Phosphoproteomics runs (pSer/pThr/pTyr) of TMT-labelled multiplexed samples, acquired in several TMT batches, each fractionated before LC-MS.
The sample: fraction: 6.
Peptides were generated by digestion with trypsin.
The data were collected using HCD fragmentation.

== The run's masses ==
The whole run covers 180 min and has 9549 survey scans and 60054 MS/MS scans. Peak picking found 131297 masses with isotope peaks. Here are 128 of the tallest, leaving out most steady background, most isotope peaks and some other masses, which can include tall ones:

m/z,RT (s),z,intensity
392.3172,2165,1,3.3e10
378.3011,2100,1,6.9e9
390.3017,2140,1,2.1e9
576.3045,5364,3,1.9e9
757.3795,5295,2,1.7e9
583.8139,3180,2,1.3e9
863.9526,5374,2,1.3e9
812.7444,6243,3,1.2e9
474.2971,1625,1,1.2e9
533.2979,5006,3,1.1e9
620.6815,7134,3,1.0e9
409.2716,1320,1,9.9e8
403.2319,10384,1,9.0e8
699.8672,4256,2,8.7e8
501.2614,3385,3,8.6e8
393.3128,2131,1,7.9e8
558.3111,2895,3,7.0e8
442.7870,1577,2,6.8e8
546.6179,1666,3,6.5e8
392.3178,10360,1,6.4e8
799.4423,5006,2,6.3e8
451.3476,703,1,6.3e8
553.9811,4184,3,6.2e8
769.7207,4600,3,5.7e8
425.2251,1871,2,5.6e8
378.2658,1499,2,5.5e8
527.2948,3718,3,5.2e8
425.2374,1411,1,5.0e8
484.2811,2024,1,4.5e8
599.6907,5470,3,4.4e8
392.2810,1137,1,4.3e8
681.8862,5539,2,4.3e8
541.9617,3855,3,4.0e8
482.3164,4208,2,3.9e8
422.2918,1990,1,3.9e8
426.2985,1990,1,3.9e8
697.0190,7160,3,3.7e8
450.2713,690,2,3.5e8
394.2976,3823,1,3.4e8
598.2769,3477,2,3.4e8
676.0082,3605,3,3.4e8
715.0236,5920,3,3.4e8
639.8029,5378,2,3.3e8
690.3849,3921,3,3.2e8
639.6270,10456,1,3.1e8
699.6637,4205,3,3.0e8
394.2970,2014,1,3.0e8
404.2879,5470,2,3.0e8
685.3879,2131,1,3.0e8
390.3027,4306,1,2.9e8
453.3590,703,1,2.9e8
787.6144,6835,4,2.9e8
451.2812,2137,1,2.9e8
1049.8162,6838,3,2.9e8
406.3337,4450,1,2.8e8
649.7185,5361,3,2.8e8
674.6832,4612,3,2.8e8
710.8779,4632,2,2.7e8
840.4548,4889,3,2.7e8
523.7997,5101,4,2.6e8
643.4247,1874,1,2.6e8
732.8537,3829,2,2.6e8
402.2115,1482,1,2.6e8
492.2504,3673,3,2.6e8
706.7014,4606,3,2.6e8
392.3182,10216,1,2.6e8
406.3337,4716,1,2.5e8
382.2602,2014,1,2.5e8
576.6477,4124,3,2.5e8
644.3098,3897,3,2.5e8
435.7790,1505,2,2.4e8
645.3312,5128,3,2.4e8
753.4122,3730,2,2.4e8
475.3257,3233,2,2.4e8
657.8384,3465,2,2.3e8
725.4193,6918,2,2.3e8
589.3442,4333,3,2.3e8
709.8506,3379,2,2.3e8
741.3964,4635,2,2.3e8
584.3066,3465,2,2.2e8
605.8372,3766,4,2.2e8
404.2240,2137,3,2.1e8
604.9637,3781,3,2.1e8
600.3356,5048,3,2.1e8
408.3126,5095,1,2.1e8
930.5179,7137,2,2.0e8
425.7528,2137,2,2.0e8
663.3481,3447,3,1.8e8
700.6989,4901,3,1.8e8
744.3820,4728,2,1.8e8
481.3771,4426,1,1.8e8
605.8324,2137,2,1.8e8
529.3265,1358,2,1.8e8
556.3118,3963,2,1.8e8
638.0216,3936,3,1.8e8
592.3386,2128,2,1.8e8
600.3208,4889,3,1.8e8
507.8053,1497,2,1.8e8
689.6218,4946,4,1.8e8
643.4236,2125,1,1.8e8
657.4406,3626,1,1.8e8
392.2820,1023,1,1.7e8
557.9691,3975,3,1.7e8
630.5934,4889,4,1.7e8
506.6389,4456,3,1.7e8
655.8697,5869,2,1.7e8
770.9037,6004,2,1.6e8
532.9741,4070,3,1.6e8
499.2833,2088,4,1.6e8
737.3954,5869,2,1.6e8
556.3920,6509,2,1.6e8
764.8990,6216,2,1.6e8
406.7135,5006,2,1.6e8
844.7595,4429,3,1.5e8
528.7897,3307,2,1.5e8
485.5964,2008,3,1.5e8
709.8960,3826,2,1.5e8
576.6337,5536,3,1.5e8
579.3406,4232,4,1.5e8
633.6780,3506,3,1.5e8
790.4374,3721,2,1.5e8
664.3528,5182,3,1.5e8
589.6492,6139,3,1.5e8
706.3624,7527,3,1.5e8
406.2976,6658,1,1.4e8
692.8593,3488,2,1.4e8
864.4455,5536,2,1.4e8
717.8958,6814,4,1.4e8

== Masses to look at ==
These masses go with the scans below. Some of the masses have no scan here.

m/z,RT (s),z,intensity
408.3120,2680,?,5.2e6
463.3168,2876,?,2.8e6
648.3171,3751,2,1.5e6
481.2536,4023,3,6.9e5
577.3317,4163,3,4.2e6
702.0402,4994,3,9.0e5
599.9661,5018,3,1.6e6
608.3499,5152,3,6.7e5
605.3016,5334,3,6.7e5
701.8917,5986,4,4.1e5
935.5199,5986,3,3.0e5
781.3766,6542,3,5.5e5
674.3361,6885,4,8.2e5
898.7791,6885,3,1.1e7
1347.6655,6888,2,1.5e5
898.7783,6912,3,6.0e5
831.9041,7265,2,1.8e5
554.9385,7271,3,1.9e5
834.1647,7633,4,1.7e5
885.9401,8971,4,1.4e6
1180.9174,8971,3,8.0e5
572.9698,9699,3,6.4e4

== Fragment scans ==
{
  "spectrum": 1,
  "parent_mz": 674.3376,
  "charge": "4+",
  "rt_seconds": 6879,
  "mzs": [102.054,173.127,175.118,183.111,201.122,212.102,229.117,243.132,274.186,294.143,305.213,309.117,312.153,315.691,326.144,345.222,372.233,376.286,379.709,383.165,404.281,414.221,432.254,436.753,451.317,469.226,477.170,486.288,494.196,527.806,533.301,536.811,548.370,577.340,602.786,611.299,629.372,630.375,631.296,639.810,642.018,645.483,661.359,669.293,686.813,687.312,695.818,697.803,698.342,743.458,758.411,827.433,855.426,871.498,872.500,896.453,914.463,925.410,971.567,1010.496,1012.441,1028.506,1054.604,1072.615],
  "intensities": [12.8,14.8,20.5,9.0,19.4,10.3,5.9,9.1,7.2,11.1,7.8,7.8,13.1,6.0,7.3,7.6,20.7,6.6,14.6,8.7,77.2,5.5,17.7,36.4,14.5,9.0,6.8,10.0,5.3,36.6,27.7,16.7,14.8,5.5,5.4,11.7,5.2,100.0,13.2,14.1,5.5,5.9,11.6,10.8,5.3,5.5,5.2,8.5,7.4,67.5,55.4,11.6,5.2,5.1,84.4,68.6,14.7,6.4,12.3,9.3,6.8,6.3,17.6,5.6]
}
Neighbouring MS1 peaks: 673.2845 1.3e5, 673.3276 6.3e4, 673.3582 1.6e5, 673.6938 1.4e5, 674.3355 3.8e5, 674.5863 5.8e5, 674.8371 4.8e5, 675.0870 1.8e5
Top hit: (tmtpro)-VPEIEVTVEGPNNSS(ph)PQTSAVR [99%]
What each peak is: 630.375 b3, 872.500 b5, 404.281 b1, 743.458 b4, 758.411 y7, 533.301 y5, 175.118 y1, 201.122 VT internal, 432.254 y4, 1054.604 b7-H2O, 173.127 VT-CO internal, 914.463 y9-H3PO4, 379.709 y7^2, 102.054 imm(E), 971.567 b6, 661.359 y6, 827.433 y8-H3PO4, 669.293 y12^2, 212.102 PN internal, 243.132 EI internal, 183.111 VT-H2O internal, 469.226 PEIE internal, 383.165 GPNN internal, 697.803 y13^2, 305.213 cleaved tag, 345.222 y3, 326.144 PNN internal, 274.186 y2, 1012.441 y9, 376.286 a1, 925.410 y8, 1028.506 y10-H3PO4, 229.117 EV internal, 1072.615 b7, 414.221 y8-H3PO4^2

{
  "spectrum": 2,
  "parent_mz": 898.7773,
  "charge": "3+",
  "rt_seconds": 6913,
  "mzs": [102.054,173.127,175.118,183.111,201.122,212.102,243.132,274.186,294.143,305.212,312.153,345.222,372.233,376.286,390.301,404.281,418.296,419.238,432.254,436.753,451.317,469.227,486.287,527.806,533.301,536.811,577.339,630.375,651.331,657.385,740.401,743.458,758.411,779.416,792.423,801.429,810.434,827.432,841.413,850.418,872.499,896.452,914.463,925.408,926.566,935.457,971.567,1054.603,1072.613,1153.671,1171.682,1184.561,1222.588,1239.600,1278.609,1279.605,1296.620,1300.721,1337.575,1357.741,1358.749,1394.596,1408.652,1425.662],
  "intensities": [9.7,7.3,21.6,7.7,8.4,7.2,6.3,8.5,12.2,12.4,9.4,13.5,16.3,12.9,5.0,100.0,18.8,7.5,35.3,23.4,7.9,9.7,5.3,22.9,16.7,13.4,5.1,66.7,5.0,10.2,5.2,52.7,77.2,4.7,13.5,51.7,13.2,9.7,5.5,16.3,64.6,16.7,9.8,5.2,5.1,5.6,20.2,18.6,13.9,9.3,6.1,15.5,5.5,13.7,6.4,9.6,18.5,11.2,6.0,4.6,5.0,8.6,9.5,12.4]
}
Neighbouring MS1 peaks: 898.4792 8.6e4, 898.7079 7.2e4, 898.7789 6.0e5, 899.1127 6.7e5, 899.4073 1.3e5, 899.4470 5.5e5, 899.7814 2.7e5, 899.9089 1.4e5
Same neutral mass as scan 1, at another charge. The peaks in common include that scan's b7, y1, y2, y3, y4, y5, y7 and y8.
Top hit: (tmtpro)-VPEIEVTVEGPNNSS(ph)PQTSAVR [98%]
What each peak is: 404.281 b1, 758.411 y7, 630.375 b3, 872.499 b5, 743.458 b4, 432.254 y4, 175.118 y1, 971.567 b6, 1054.603 b7-H2O, 1296.620 y13-H3PO4, 533.301 y5, 1072.613 b7, 1239.600 y12-H3PO4, 345.222 y3, 376.286 a1, 1425.662 y14-H3PO4, 305.212 cleaved tag, 1300.721 b9, 914.463 y9-H3PO4, 102.054 imm(E), 469.227 PEIE internal, 827.432 y8-H3PO4, 1153.671 b8-H2O, 1394.596 y13, 274.186 y2, 201.122 VT internal, 183.111 VT-H2O internal, 173.127 VT-CO internal, 212.102 PN internal, 243.132 EI internal, 1171.682 b8, 1337.575 y12, 740.401 y7-H2O, 925.408 y8, 1358.749 b10 M+1, 1357.741 b10

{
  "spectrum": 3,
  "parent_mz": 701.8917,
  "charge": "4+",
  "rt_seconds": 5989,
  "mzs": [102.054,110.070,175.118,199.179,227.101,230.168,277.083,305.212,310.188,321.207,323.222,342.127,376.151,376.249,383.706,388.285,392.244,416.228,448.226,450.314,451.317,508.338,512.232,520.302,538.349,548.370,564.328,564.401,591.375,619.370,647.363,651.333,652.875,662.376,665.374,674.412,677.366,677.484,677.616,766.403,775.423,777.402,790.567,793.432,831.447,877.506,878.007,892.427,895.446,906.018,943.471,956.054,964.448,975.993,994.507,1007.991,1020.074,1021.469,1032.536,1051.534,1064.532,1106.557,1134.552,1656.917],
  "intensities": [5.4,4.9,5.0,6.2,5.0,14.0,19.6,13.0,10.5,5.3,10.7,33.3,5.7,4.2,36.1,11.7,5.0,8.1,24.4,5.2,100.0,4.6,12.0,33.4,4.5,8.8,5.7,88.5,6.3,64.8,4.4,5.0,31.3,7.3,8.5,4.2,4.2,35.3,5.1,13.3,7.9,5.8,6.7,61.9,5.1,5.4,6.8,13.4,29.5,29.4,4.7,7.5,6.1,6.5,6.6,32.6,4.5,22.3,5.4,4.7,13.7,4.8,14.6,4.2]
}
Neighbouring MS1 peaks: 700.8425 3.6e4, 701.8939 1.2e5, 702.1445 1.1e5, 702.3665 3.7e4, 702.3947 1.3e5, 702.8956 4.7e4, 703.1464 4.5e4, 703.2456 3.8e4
Top hit: (tmtpro)-SQVM(ox)EVGGDK(tmtpro)DDEIILK(tmtpro) [99%]
What each peak is: 451.317 y1, 564.401 y2, 619.370 b3, 677.484 y3, 520.302 b2, 1007.991 b13^2, 895.446 b5, 906.018 y11^2, 277.083 M(ox)E internal, 1064.532 b14^2, 766.403 b4, 305.212 cleaved tag, 662.376 GGDK(tmtpro) internal, 878.007 y10^2 M+1, 790.567 y4, 994.507 b6, 591.375 a3, 376.151 VM(ox)E internal, 102.054 imm(E), 877.506 y10^2, 831.447 b5-CH4SO, 392.244 b1, 943.471 b12^2, 1051.534 b7, 1020.074 y13^2

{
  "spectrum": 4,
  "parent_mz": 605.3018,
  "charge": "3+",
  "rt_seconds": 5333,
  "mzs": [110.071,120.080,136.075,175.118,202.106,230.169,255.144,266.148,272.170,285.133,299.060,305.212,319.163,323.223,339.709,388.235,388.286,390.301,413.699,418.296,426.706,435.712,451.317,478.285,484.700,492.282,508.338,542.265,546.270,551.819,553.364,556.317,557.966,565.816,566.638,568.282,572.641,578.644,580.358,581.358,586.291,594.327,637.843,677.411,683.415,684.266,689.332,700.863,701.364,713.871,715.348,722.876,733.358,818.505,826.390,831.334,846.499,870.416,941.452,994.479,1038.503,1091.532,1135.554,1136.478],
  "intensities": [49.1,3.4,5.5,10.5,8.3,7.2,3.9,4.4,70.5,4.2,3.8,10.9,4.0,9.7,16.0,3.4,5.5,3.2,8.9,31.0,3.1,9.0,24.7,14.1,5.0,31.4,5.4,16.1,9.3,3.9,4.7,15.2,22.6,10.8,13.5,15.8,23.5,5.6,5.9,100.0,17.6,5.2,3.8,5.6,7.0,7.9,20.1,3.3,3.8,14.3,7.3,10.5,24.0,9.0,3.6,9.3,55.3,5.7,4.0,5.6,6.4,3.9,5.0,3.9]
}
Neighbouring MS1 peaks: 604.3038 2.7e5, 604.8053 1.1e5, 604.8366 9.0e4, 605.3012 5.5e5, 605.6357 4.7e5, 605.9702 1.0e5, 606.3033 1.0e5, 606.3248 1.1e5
Top hit: (tmtpro)-LYPPAHFGSTS(ph)PR [95%]
What each peak is: 581.358 b2, 272.170 y2, 846.499 b5, 110.071 imm(H), 492.282 b6^2, 418.296 b1, 733.358 y7-H3PO4, 572.641 parent-H3PO4^3, 586.291 y6-H3PO4, 568.282 y11-H3PO4^2, 305.212 cleaved tag, 565.816 b7^2, 722.876 b11-H3PO4^2, 175.118 y1, 831.334 y7, 435.712 y8-H3PO4^2, 818.505 a5, 684.266 y6, 1038.503 y10-H3PO4, 870.416 y8-H3PO4, 136.075 imm(Y), 594.327 b8^2, 1135.554 y11-H3PO4, 484.700 y8^2, 553.364 a2, 266.148 PPA internal, 285.133 HF internal, 941.452 y9-H3PO4, 255.144 y2-NH3, 1136.478 y10, 637.843 b9^2, 120.080 imm(F), 390.301 a1

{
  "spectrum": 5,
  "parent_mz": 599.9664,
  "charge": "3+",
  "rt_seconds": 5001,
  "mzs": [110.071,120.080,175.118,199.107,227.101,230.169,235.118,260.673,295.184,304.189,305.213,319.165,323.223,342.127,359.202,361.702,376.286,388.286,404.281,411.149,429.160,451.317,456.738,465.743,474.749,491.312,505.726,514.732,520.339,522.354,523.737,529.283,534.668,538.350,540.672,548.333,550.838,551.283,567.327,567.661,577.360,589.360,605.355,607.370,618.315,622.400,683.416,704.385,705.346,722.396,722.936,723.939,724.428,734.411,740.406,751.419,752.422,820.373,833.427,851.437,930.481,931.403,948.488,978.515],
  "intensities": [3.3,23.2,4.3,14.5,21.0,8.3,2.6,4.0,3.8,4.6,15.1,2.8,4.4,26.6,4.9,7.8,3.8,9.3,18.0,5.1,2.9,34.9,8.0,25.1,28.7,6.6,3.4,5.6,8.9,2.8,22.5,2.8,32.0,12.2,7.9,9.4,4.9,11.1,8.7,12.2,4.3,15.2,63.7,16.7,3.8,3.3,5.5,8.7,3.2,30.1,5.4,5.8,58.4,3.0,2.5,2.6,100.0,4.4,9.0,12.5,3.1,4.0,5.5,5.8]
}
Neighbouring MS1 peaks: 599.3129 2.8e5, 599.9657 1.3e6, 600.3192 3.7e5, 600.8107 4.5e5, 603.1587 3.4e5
Top hit: (tmtpro)-VSGGFPEDSS(ph)K(tmtpro) [55%]; else (tmtpro)-VSGGFPEDS(ph)SK(tmtpro) [45%]
The peaks do not settle the modification site.
What each peak is (best match): 752.422 b5, 605.355 b4, 724.428 a5, 451.317 y1, 722.396 y4-H3PO4, 474.749 y6-H3PO4^2, 342.127 PED internal, 120.080 imm(F), 523.737 y6^2, 227.101 PE internal, 404.281 b1, 607.370 y3-H3PO4, 305.213 cleaved tag, 199.107 PE-CO internal, 851.437 y5-H3PO4, 548.333 b3, 520.339 a3, 361.702 y4-H3PO4^2, 491.312 b2, 978.515 b7, 514.732 y6-H2O^2, 948.488 y6-H3PO4, 304.189 y3-H3PO4^2, 820.373 y4, 577.360 a4, 260.673 y2-H3PO4^2, 931.403 y5-H2O, 618.315 y2, 376.286 a1, 705.346 y3, 734.411 b5-H2O, 429.160 PEDS internal

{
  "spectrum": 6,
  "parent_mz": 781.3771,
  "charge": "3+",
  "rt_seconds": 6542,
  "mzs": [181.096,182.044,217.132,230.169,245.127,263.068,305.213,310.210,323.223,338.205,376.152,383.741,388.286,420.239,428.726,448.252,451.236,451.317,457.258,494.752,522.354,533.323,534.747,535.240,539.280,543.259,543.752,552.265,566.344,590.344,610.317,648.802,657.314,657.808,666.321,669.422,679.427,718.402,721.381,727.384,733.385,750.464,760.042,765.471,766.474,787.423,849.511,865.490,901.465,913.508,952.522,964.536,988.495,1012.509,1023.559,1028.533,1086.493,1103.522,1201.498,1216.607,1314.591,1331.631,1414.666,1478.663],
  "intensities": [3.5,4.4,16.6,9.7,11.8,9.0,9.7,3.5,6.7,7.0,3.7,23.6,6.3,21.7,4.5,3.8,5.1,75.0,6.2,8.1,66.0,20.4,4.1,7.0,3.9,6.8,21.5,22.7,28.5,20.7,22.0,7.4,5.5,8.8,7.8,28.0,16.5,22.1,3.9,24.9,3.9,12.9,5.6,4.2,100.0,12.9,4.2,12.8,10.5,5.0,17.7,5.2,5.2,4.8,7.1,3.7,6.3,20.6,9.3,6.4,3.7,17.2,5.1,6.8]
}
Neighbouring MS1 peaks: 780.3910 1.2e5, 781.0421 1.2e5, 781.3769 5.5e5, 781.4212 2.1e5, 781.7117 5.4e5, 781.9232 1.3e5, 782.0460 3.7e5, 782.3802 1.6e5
Top hit: (tmtpro)-DLGQS(ph)NSDLDM(ox)PFAK(tmtpro) [95%]
What each peak is: 766.474 y4, 451.317 y1, 522.354 y2, 669.422 y3, 383.741 y4^2, 718.402 b4, 420.239 b1, 590.344 b3, 1103.522 b8-H3PO4, 533.323 b2, 1331.631 b10-H3PO4, 217.132 PF-CO internal, 787.423 b5-H3PO4, 245.127 PF internal, 901.465 b6-H3PO4, 305.213 cleaved tag, 1201.498 b8, 263.068 DM(ox) internal, 1478.663 b11-H3PO4, 1216.607 b9-H3PO4, 457.258 y5^2, 760.042 parent-CH4SO^3, 964.536 y6-CH4SO, 988.495 b7-H3PO4, 913.508 y5, 849.511 y5-CH4SO, 376.152 LDM(ox) internal, 1028.533 y6, 1314.591 b9

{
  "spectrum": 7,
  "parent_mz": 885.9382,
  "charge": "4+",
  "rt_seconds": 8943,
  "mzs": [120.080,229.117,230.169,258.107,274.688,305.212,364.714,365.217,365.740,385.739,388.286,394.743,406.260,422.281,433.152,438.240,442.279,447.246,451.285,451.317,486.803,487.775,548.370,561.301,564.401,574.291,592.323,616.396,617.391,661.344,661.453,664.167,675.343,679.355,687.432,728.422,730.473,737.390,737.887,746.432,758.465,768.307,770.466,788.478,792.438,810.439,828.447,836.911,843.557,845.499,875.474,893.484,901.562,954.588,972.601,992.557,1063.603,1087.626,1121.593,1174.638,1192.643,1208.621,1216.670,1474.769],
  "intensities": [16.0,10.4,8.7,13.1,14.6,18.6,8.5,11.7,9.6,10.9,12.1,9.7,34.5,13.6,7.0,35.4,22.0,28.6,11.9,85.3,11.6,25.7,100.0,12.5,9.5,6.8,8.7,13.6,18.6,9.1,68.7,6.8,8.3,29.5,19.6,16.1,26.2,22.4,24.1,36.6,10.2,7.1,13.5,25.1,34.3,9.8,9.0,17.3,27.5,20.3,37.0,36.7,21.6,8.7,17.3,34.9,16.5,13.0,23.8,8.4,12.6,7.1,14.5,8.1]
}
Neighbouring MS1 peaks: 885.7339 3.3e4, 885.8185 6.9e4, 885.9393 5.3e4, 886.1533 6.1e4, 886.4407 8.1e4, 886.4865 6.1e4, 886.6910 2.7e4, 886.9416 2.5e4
Top hit: (tmtpro)-TGESLTVESTDLNDSAVNIEAFVES(ph)PK(tmtpro) [99%]
What each peak is: 548.370 y2, 451.317 y1, 875.474 b6-H2O, 893.484 b6, 746.432 y4-H3PO4, 992.557 b7, 406.260 b1, 792.438 b5, 679.355 b4, 1121.593 b8, 845.499 y5-H3PO4, 617.391 y3-H3PO4, 305.212 cleaved tag, 1063.603 y7-H3PO4, 120.080 imm(F), 274.688 y2^2, 1192.643 y8-H3PO4, 229.117 VE internal, 661.344 b4-H2O, 592.323 b3, 1208.621 b9, 433.152 ESTD internal

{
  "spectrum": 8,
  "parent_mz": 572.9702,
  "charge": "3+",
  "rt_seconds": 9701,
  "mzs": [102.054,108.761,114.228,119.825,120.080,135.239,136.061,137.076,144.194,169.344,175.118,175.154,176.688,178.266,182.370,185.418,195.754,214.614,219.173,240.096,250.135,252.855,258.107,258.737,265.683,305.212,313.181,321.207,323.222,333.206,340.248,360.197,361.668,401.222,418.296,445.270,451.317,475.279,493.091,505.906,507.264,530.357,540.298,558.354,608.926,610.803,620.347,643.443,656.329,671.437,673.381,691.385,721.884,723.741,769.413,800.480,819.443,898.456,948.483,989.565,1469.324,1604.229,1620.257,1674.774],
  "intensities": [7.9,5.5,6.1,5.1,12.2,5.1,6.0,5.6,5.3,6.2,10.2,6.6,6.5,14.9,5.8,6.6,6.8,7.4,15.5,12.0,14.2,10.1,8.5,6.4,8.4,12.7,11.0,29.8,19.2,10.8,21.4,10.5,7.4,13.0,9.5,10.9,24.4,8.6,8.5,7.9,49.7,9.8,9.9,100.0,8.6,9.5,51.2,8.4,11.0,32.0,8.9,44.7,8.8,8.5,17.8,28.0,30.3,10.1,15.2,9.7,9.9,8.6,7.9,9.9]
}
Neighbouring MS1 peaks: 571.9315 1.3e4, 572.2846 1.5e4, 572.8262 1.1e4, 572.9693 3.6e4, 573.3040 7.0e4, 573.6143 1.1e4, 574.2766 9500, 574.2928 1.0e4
Top hit: (tmtpro)-AS(ph)LLEQALFNAR [98%]
What each peak is: 558.354 b3-H3PO4, 620.347 y5, 507.264 y4, 691.385 y6, 671.437 b4-H3PO4, 819.443 y7, 800.480 b5-H3PO4, 769.413 b4, 948.483 y8, 305.212 cleaved tag, 120.080 imm(F), 240.096 EQ-H2O internal, 656.329 b3, 445.270 b2-H3PO4, 360.197 y3, 175.118 y1, 898.456 b5, 258.107 EQ internal, 102.054 imm(E)

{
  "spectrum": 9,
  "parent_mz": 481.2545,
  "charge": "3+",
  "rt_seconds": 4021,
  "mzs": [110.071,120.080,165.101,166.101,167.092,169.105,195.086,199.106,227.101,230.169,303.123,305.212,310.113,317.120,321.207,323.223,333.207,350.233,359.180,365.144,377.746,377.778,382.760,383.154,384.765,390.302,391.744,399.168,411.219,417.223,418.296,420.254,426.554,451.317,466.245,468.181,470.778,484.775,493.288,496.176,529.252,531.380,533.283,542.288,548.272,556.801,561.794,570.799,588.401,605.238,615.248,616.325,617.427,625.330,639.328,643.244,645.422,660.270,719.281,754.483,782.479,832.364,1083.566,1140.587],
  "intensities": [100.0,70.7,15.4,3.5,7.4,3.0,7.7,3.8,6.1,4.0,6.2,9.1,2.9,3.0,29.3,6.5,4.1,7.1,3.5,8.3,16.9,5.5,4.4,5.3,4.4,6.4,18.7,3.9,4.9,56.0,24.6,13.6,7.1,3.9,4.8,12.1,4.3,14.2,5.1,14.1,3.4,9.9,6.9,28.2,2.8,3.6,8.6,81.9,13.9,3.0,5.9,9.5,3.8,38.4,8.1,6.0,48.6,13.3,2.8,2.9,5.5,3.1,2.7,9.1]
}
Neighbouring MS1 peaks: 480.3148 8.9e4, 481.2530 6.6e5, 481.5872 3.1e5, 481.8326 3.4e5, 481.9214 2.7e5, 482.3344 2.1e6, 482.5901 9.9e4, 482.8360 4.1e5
Top hit: unknown

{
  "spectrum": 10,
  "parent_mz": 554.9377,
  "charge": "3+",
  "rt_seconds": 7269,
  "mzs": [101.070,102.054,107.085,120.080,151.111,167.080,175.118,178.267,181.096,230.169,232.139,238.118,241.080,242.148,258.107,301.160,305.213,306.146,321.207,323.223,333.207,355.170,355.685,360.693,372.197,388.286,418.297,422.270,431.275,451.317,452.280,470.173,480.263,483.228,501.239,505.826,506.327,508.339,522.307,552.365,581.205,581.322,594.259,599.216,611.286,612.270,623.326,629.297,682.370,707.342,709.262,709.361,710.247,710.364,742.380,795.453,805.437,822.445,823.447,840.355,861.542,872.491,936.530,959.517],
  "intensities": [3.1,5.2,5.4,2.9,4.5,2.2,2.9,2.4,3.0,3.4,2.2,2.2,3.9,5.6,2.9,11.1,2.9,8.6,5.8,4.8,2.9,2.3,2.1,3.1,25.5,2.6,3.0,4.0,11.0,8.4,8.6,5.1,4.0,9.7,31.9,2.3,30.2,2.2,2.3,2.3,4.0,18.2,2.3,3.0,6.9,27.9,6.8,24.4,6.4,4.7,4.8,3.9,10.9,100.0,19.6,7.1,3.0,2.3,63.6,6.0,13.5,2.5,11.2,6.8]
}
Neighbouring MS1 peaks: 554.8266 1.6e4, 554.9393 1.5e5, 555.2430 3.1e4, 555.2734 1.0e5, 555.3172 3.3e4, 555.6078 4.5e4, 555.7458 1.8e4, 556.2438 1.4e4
Top hit: (tmtpro)-FEEILQEAGS(ph)R [98%]
What each peak is: 710.364 b3, 823.447 b4, 501.239 y5-H3PO4, 372.197 y4-H3PO4, 629.297 y6-H3PO4, 742.380 y7-H3PO4, 581.322 b2, 936.530 b5, 301.160 y3-H3PO4, 710.247 y6-NH3, 452.280 b1, 795.453 a4, 682.370 a3, 840.355 y7, 242.148 LQ internal, 102.054 imm(E), 470.173 y4, 709.262 y6-H2O, 581.205 y5-H2O, 101.070 imm(Q), 599.216 y5, 805.437 b4-H2O, 175.118 y1, 305.213 cleaved tag, 120.080 imm(F), 258.107 QE internal

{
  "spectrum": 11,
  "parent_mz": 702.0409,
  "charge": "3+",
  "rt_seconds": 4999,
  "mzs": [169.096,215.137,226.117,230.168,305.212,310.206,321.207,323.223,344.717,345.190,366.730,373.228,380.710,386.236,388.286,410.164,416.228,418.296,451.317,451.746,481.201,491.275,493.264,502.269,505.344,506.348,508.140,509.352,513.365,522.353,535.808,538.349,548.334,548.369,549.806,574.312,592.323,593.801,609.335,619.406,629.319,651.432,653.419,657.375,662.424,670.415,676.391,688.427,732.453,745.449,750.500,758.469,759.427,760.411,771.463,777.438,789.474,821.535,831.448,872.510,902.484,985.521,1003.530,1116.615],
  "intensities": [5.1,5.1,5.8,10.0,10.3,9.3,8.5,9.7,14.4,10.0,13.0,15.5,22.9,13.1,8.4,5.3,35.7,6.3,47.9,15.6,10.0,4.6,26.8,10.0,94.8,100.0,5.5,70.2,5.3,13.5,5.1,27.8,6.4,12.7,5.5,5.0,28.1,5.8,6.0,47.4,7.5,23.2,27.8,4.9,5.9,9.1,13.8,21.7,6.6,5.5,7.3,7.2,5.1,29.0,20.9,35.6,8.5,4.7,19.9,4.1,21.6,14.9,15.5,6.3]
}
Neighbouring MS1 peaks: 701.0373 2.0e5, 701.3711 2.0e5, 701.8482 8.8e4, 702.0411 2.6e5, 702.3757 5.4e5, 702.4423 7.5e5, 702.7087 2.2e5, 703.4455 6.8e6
Top hit: (tmtpro)-GETPAAATLTTS(ph)PAK(tmtpro) [98%]
What each peak is: 451.317 y1, 619.406 y3, 760.411 b5, 592.323 b3, 688.427 y4-H3PO4, 902.484 b7, 831.448 b6, 1003.530 b8, 985.521 b8-H2O, 344.717 y4-H3PO4^2, 522.353 y2, 305.212 cleaved tag, 310.206 y3^2, 789.474 y5-H3PO4, 1116.615 b9, 574.312 b3-H2O, 491.275 b2

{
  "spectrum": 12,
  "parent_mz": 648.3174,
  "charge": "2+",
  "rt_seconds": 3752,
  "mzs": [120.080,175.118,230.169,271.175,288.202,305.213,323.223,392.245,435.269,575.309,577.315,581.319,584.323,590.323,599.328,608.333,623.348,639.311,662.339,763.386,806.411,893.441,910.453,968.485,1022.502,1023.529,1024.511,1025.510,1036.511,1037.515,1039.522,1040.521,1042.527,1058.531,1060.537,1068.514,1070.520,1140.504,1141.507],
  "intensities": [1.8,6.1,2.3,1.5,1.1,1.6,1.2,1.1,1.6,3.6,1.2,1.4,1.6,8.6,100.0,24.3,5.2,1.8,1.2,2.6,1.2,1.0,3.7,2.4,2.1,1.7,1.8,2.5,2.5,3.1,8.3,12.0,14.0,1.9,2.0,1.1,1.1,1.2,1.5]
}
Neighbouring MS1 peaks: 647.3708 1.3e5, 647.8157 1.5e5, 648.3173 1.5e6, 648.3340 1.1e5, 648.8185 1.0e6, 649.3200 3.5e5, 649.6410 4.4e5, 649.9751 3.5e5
Top hit: (tmtpro)-SNS(ph)STFIR [95%]
What each peak is: 599.328 parent-H3PO4^2, 175.118 y1, 623.348 y5, 910.453 b6-H3PO4, 575.309 b3-H3PO4, 763.386 b5-H3PO4, 639.311 parent-H2O^2, 120.080 imm(F), 1023.529 b7-H3PO4, 435.269 y3, 305.213 cleaved tag, 271.175 y2-NH3, 806.411 y7-H3PO4, 662.339 b4-H3PO4, 392.245 b1, 288.202 y2

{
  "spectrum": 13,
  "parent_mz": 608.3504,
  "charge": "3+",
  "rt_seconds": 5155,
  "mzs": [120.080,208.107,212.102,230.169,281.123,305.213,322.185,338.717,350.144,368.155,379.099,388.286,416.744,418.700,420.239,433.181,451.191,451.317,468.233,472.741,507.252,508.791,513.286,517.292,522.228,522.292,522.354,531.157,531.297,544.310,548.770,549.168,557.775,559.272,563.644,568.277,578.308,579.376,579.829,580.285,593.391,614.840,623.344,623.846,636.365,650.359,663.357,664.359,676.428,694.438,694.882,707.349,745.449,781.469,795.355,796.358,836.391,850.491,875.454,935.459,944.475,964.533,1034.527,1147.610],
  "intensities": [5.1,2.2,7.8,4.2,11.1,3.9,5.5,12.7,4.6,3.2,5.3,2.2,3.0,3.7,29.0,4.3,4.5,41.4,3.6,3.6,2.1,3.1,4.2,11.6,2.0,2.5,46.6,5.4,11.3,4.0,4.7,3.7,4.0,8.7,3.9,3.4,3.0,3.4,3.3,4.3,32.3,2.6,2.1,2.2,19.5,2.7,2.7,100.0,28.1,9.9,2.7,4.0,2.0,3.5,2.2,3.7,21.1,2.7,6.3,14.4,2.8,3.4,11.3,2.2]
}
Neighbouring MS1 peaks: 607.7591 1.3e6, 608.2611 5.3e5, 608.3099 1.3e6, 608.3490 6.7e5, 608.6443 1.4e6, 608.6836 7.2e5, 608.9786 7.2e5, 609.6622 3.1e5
Top hit: (tmtpro)-SGEEEVVIPQK(tmtpro) [99%]
What each peak is: 451.317 y1, 676.428 y3, 836.391 b5, 935.459 b6, 338.717 y3^2, 1034.527 b7, 707.349 b4, 305.213 cleaved tag, 579.376 y2, 578.308 b3, 1147.610 b8

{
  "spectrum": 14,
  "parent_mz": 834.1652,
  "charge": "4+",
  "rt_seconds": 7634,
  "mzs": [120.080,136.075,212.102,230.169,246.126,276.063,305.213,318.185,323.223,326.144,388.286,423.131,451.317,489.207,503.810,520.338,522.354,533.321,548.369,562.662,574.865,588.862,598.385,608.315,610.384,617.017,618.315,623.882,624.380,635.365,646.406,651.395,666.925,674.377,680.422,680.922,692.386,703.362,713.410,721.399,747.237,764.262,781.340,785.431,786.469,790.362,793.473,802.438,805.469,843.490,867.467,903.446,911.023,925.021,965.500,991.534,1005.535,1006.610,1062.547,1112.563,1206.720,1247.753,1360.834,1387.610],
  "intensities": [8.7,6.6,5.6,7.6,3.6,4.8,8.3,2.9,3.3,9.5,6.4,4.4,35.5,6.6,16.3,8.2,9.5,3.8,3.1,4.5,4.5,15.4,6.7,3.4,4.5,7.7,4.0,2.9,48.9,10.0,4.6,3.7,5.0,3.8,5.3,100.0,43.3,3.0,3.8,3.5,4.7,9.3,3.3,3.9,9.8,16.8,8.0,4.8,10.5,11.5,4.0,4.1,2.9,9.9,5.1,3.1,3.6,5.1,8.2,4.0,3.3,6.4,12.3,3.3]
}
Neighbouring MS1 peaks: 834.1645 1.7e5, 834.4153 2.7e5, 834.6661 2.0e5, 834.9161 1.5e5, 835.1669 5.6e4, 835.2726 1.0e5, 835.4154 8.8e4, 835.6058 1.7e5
Top hit: (tmtpro)-K(tmtpro)GPDGLALPNNYC(cam)DFC(cam)LGDS(ph)K(tmtpro) [99%]
What each peak is: 680.922 b8^2, 624.380 b7^2, 692.386 y4-H3PO4, 451.317 y1, 790.362 y4, 503.810 b4^2, 588.862 b6^2, 1360.834 b8, 843.490 b11^2, 805.469 y5-H3PO4, 635.365 y3-H3PO4, 925.021 b12^2, 786.469 b10^2, 326.144 PNN internal, 764.262 PNNYC(cam)D internal, 120.080 imm(F), 305.213 cleaved tag, 1062.547 b14^2, 520.338 y2-H3PO4, 136.075 imm(Y), 489.207 PNNY internal, 1247.753 b7, 212.102 PN internal, 1006.610 b4, 965.500 y6-H3PO4, 276.063 C(cam)D internal, 423.131 C(cam)DF internal, 903.446 y5, 618.315 y2, 1112.563 y7-H3PO4, 318.185 y3-H3PO4^2

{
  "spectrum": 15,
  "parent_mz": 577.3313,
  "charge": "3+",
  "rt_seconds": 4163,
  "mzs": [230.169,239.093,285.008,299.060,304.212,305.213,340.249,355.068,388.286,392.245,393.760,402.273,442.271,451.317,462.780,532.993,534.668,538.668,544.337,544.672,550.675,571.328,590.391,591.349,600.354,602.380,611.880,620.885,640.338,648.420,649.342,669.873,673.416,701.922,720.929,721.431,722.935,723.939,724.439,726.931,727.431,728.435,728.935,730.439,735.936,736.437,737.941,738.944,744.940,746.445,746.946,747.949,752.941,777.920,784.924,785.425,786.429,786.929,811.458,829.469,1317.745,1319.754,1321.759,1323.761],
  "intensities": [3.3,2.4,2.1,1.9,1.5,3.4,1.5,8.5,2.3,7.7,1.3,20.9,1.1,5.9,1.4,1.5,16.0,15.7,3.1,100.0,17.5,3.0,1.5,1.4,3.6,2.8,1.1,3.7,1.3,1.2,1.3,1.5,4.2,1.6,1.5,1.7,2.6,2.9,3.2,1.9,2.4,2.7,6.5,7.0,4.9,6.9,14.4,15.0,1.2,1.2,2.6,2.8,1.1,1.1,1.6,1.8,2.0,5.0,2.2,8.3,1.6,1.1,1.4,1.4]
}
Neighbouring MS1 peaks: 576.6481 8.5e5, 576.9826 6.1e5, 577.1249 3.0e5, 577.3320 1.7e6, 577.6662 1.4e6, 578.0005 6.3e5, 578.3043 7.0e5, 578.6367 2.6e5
Top hit: (tmtpro)-SPLASS(ph)PVRK(tmtpro) [85%]; else (tmtpro)-SPLAS(ph)SPVRK(tmtpro) [15%]
The peaks do not settle the modification site.
What each peak is (best match): 544.672 parent-H3PO4^3, 402.273 y4^2, 829.469 b6-H3PO4, 392.245 b1, 451.317 y1, 673.416 b4, 620.885 y9-H3PO4^2, 305.213 cleaved tag, 571.328 parent-H2O^3, 602.380 b3, 304.212 y2^2, 669.873 y9^2, 590.391 y2-NH3, 591.349 b9-H3PO4^2, 393.760 y4-NH3^2, 640.338 b9^2

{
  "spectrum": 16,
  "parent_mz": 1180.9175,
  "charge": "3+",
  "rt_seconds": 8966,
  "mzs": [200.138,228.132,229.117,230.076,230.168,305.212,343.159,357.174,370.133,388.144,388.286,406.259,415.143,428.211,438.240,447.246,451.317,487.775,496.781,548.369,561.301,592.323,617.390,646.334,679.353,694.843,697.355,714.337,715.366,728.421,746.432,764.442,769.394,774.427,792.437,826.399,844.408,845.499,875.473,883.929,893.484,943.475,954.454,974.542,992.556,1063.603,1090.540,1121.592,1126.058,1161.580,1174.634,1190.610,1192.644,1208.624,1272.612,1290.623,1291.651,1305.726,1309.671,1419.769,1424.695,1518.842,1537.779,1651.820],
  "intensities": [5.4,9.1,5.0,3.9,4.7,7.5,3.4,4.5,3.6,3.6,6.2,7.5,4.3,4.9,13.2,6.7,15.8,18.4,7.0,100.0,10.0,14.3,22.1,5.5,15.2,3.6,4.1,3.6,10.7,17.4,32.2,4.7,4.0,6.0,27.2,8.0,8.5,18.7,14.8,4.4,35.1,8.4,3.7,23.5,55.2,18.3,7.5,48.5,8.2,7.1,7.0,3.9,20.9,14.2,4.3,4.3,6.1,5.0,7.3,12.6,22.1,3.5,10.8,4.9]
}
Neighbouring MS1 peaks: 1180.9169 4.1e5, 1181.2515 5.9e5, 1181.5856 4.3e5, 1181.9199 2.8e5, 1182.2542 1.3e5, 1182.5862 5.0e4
Same neutral mass as scan 7, in a different charge state and at about the same time. Shared peaks include scan 7's b4, b5, b6, b7, b8, b9, y1 and y2.
Top hit: (tmtpro)-TGESLTVESTDLNDSAVNIEAFVES(ph)PK(tmtpro) [99%]
What each peak is: 548.369 y2, 992.556 b7, 1121.592 b8, 893.484 b6, 746.432 y4-H3PO4, 792.437 b5, 974.542 b7-H2O, 1424.695 b11, 617.390 y3-H3PO4, 1192.644 y8-H3PO4, 845.499 y5-H3PO4, 1063.603 y7-H3PO4, 451.317 y1, 679.353 b4, 875.473 b6-H2O, 592.323 b3, 1208.624 b9, 1419.769 y10-H3PO4, 1537.779 b12, 715.366 y3, 228.132 LN internal, 844.408 y4, 943.475 y5, 826.399 y4-H2O, 305.212 cleaved tag, 1090.540 y6, 406.259 b1, 1309.671 b10, 1161.580 y7, 1291.651 b10-H2O, 774.427 b5-H2O, 200.138 LN-CO internal, 229.117 VE internal, 1305.726 y9-H3PO4, 1651.820 b13, 428.211 NIEA internal, 764.442 a5, 357.174 NIE internal, 1272.612 y8-H2O, 1290.623 y8, 697.355 y3-H2O, 230.076 ND internal, 1190.610 b9-H2O, 388.144 NDSA internal, 1518.842 y11-H3PO4, 343.159 DLN internal

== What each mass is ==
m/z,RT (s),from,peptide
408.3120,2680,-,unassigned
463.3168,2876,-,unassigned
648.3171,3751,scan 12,(tmtpro)-SNS(ph)STFIR
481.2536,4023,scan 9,unassigned
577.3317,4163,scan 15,(tmtpro)-SPLASS(ph)PVRK(tmtpro) (site uncertain)
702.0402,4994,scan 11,(tmtpro)-GETPAAATLTTS(ph)PAK(tmtpro)
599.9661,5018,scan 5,(tmtpro)-VSGGFPEDSS(ph)K(tmtpro) (site uncertain)
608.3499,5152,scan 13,(tmtpro)-SGEEEVVIPQK(tmtpro)
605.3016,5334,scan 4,(tmtpro)-LYPPAHFGSTS(ph)PR
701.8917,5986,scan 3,(tmtpro)-SQVM(ox)EVGGDK(tmtpro)DDEIILK(tmtpro)
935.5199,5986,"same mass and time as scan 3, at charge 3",(tmtpro)-SQVM(ox)EVGGDK(tmtpro)DDEIILK(tmtpro)
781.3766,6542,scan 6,(tmtpro)-DLGQS(ph)NSDLDM(ox)PFAK(tmtpro)
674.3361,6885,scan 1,(tmtpro)-VPEIEVTVEGPNNSS(ph)PQTSAVR
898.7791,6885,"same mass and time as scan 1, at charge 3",(tmtpro)-VPEIEVTVEGPNNSS(ph)PQTSAVR
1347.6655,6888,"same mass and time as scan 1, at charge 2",(tmtpro)-VPEIEVTVEGPNNSS(ph)PQTSAVR
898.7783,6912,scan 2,(tmtpro)-VPEIEVTVEGPNNSS(ph)PQTSAVR
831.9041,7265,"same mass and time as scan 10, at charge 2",(tmtpro)-FEEILQEAGS(ph)R
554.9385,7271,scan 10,(tmtpro)-FEEILQEAGS(ph)R
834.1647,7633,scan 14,(tmtpro)-K(tmtpro)GPDGLALPNNYC(cam)DFC(cam)LGDS(ph)K(tmtpro)
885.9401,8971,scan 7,(tmtpro)-TGESLTVESTDLNDSAVNIEAFVES(ph)PK(tmtpro)
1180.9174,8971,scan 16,(tmtpro)-TGESLTVESTDLNDSAVNIEAFVES(ph)PK(tmtpro)
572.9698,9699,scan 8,(tmtpro)-AS(ph)LLEQALFNAR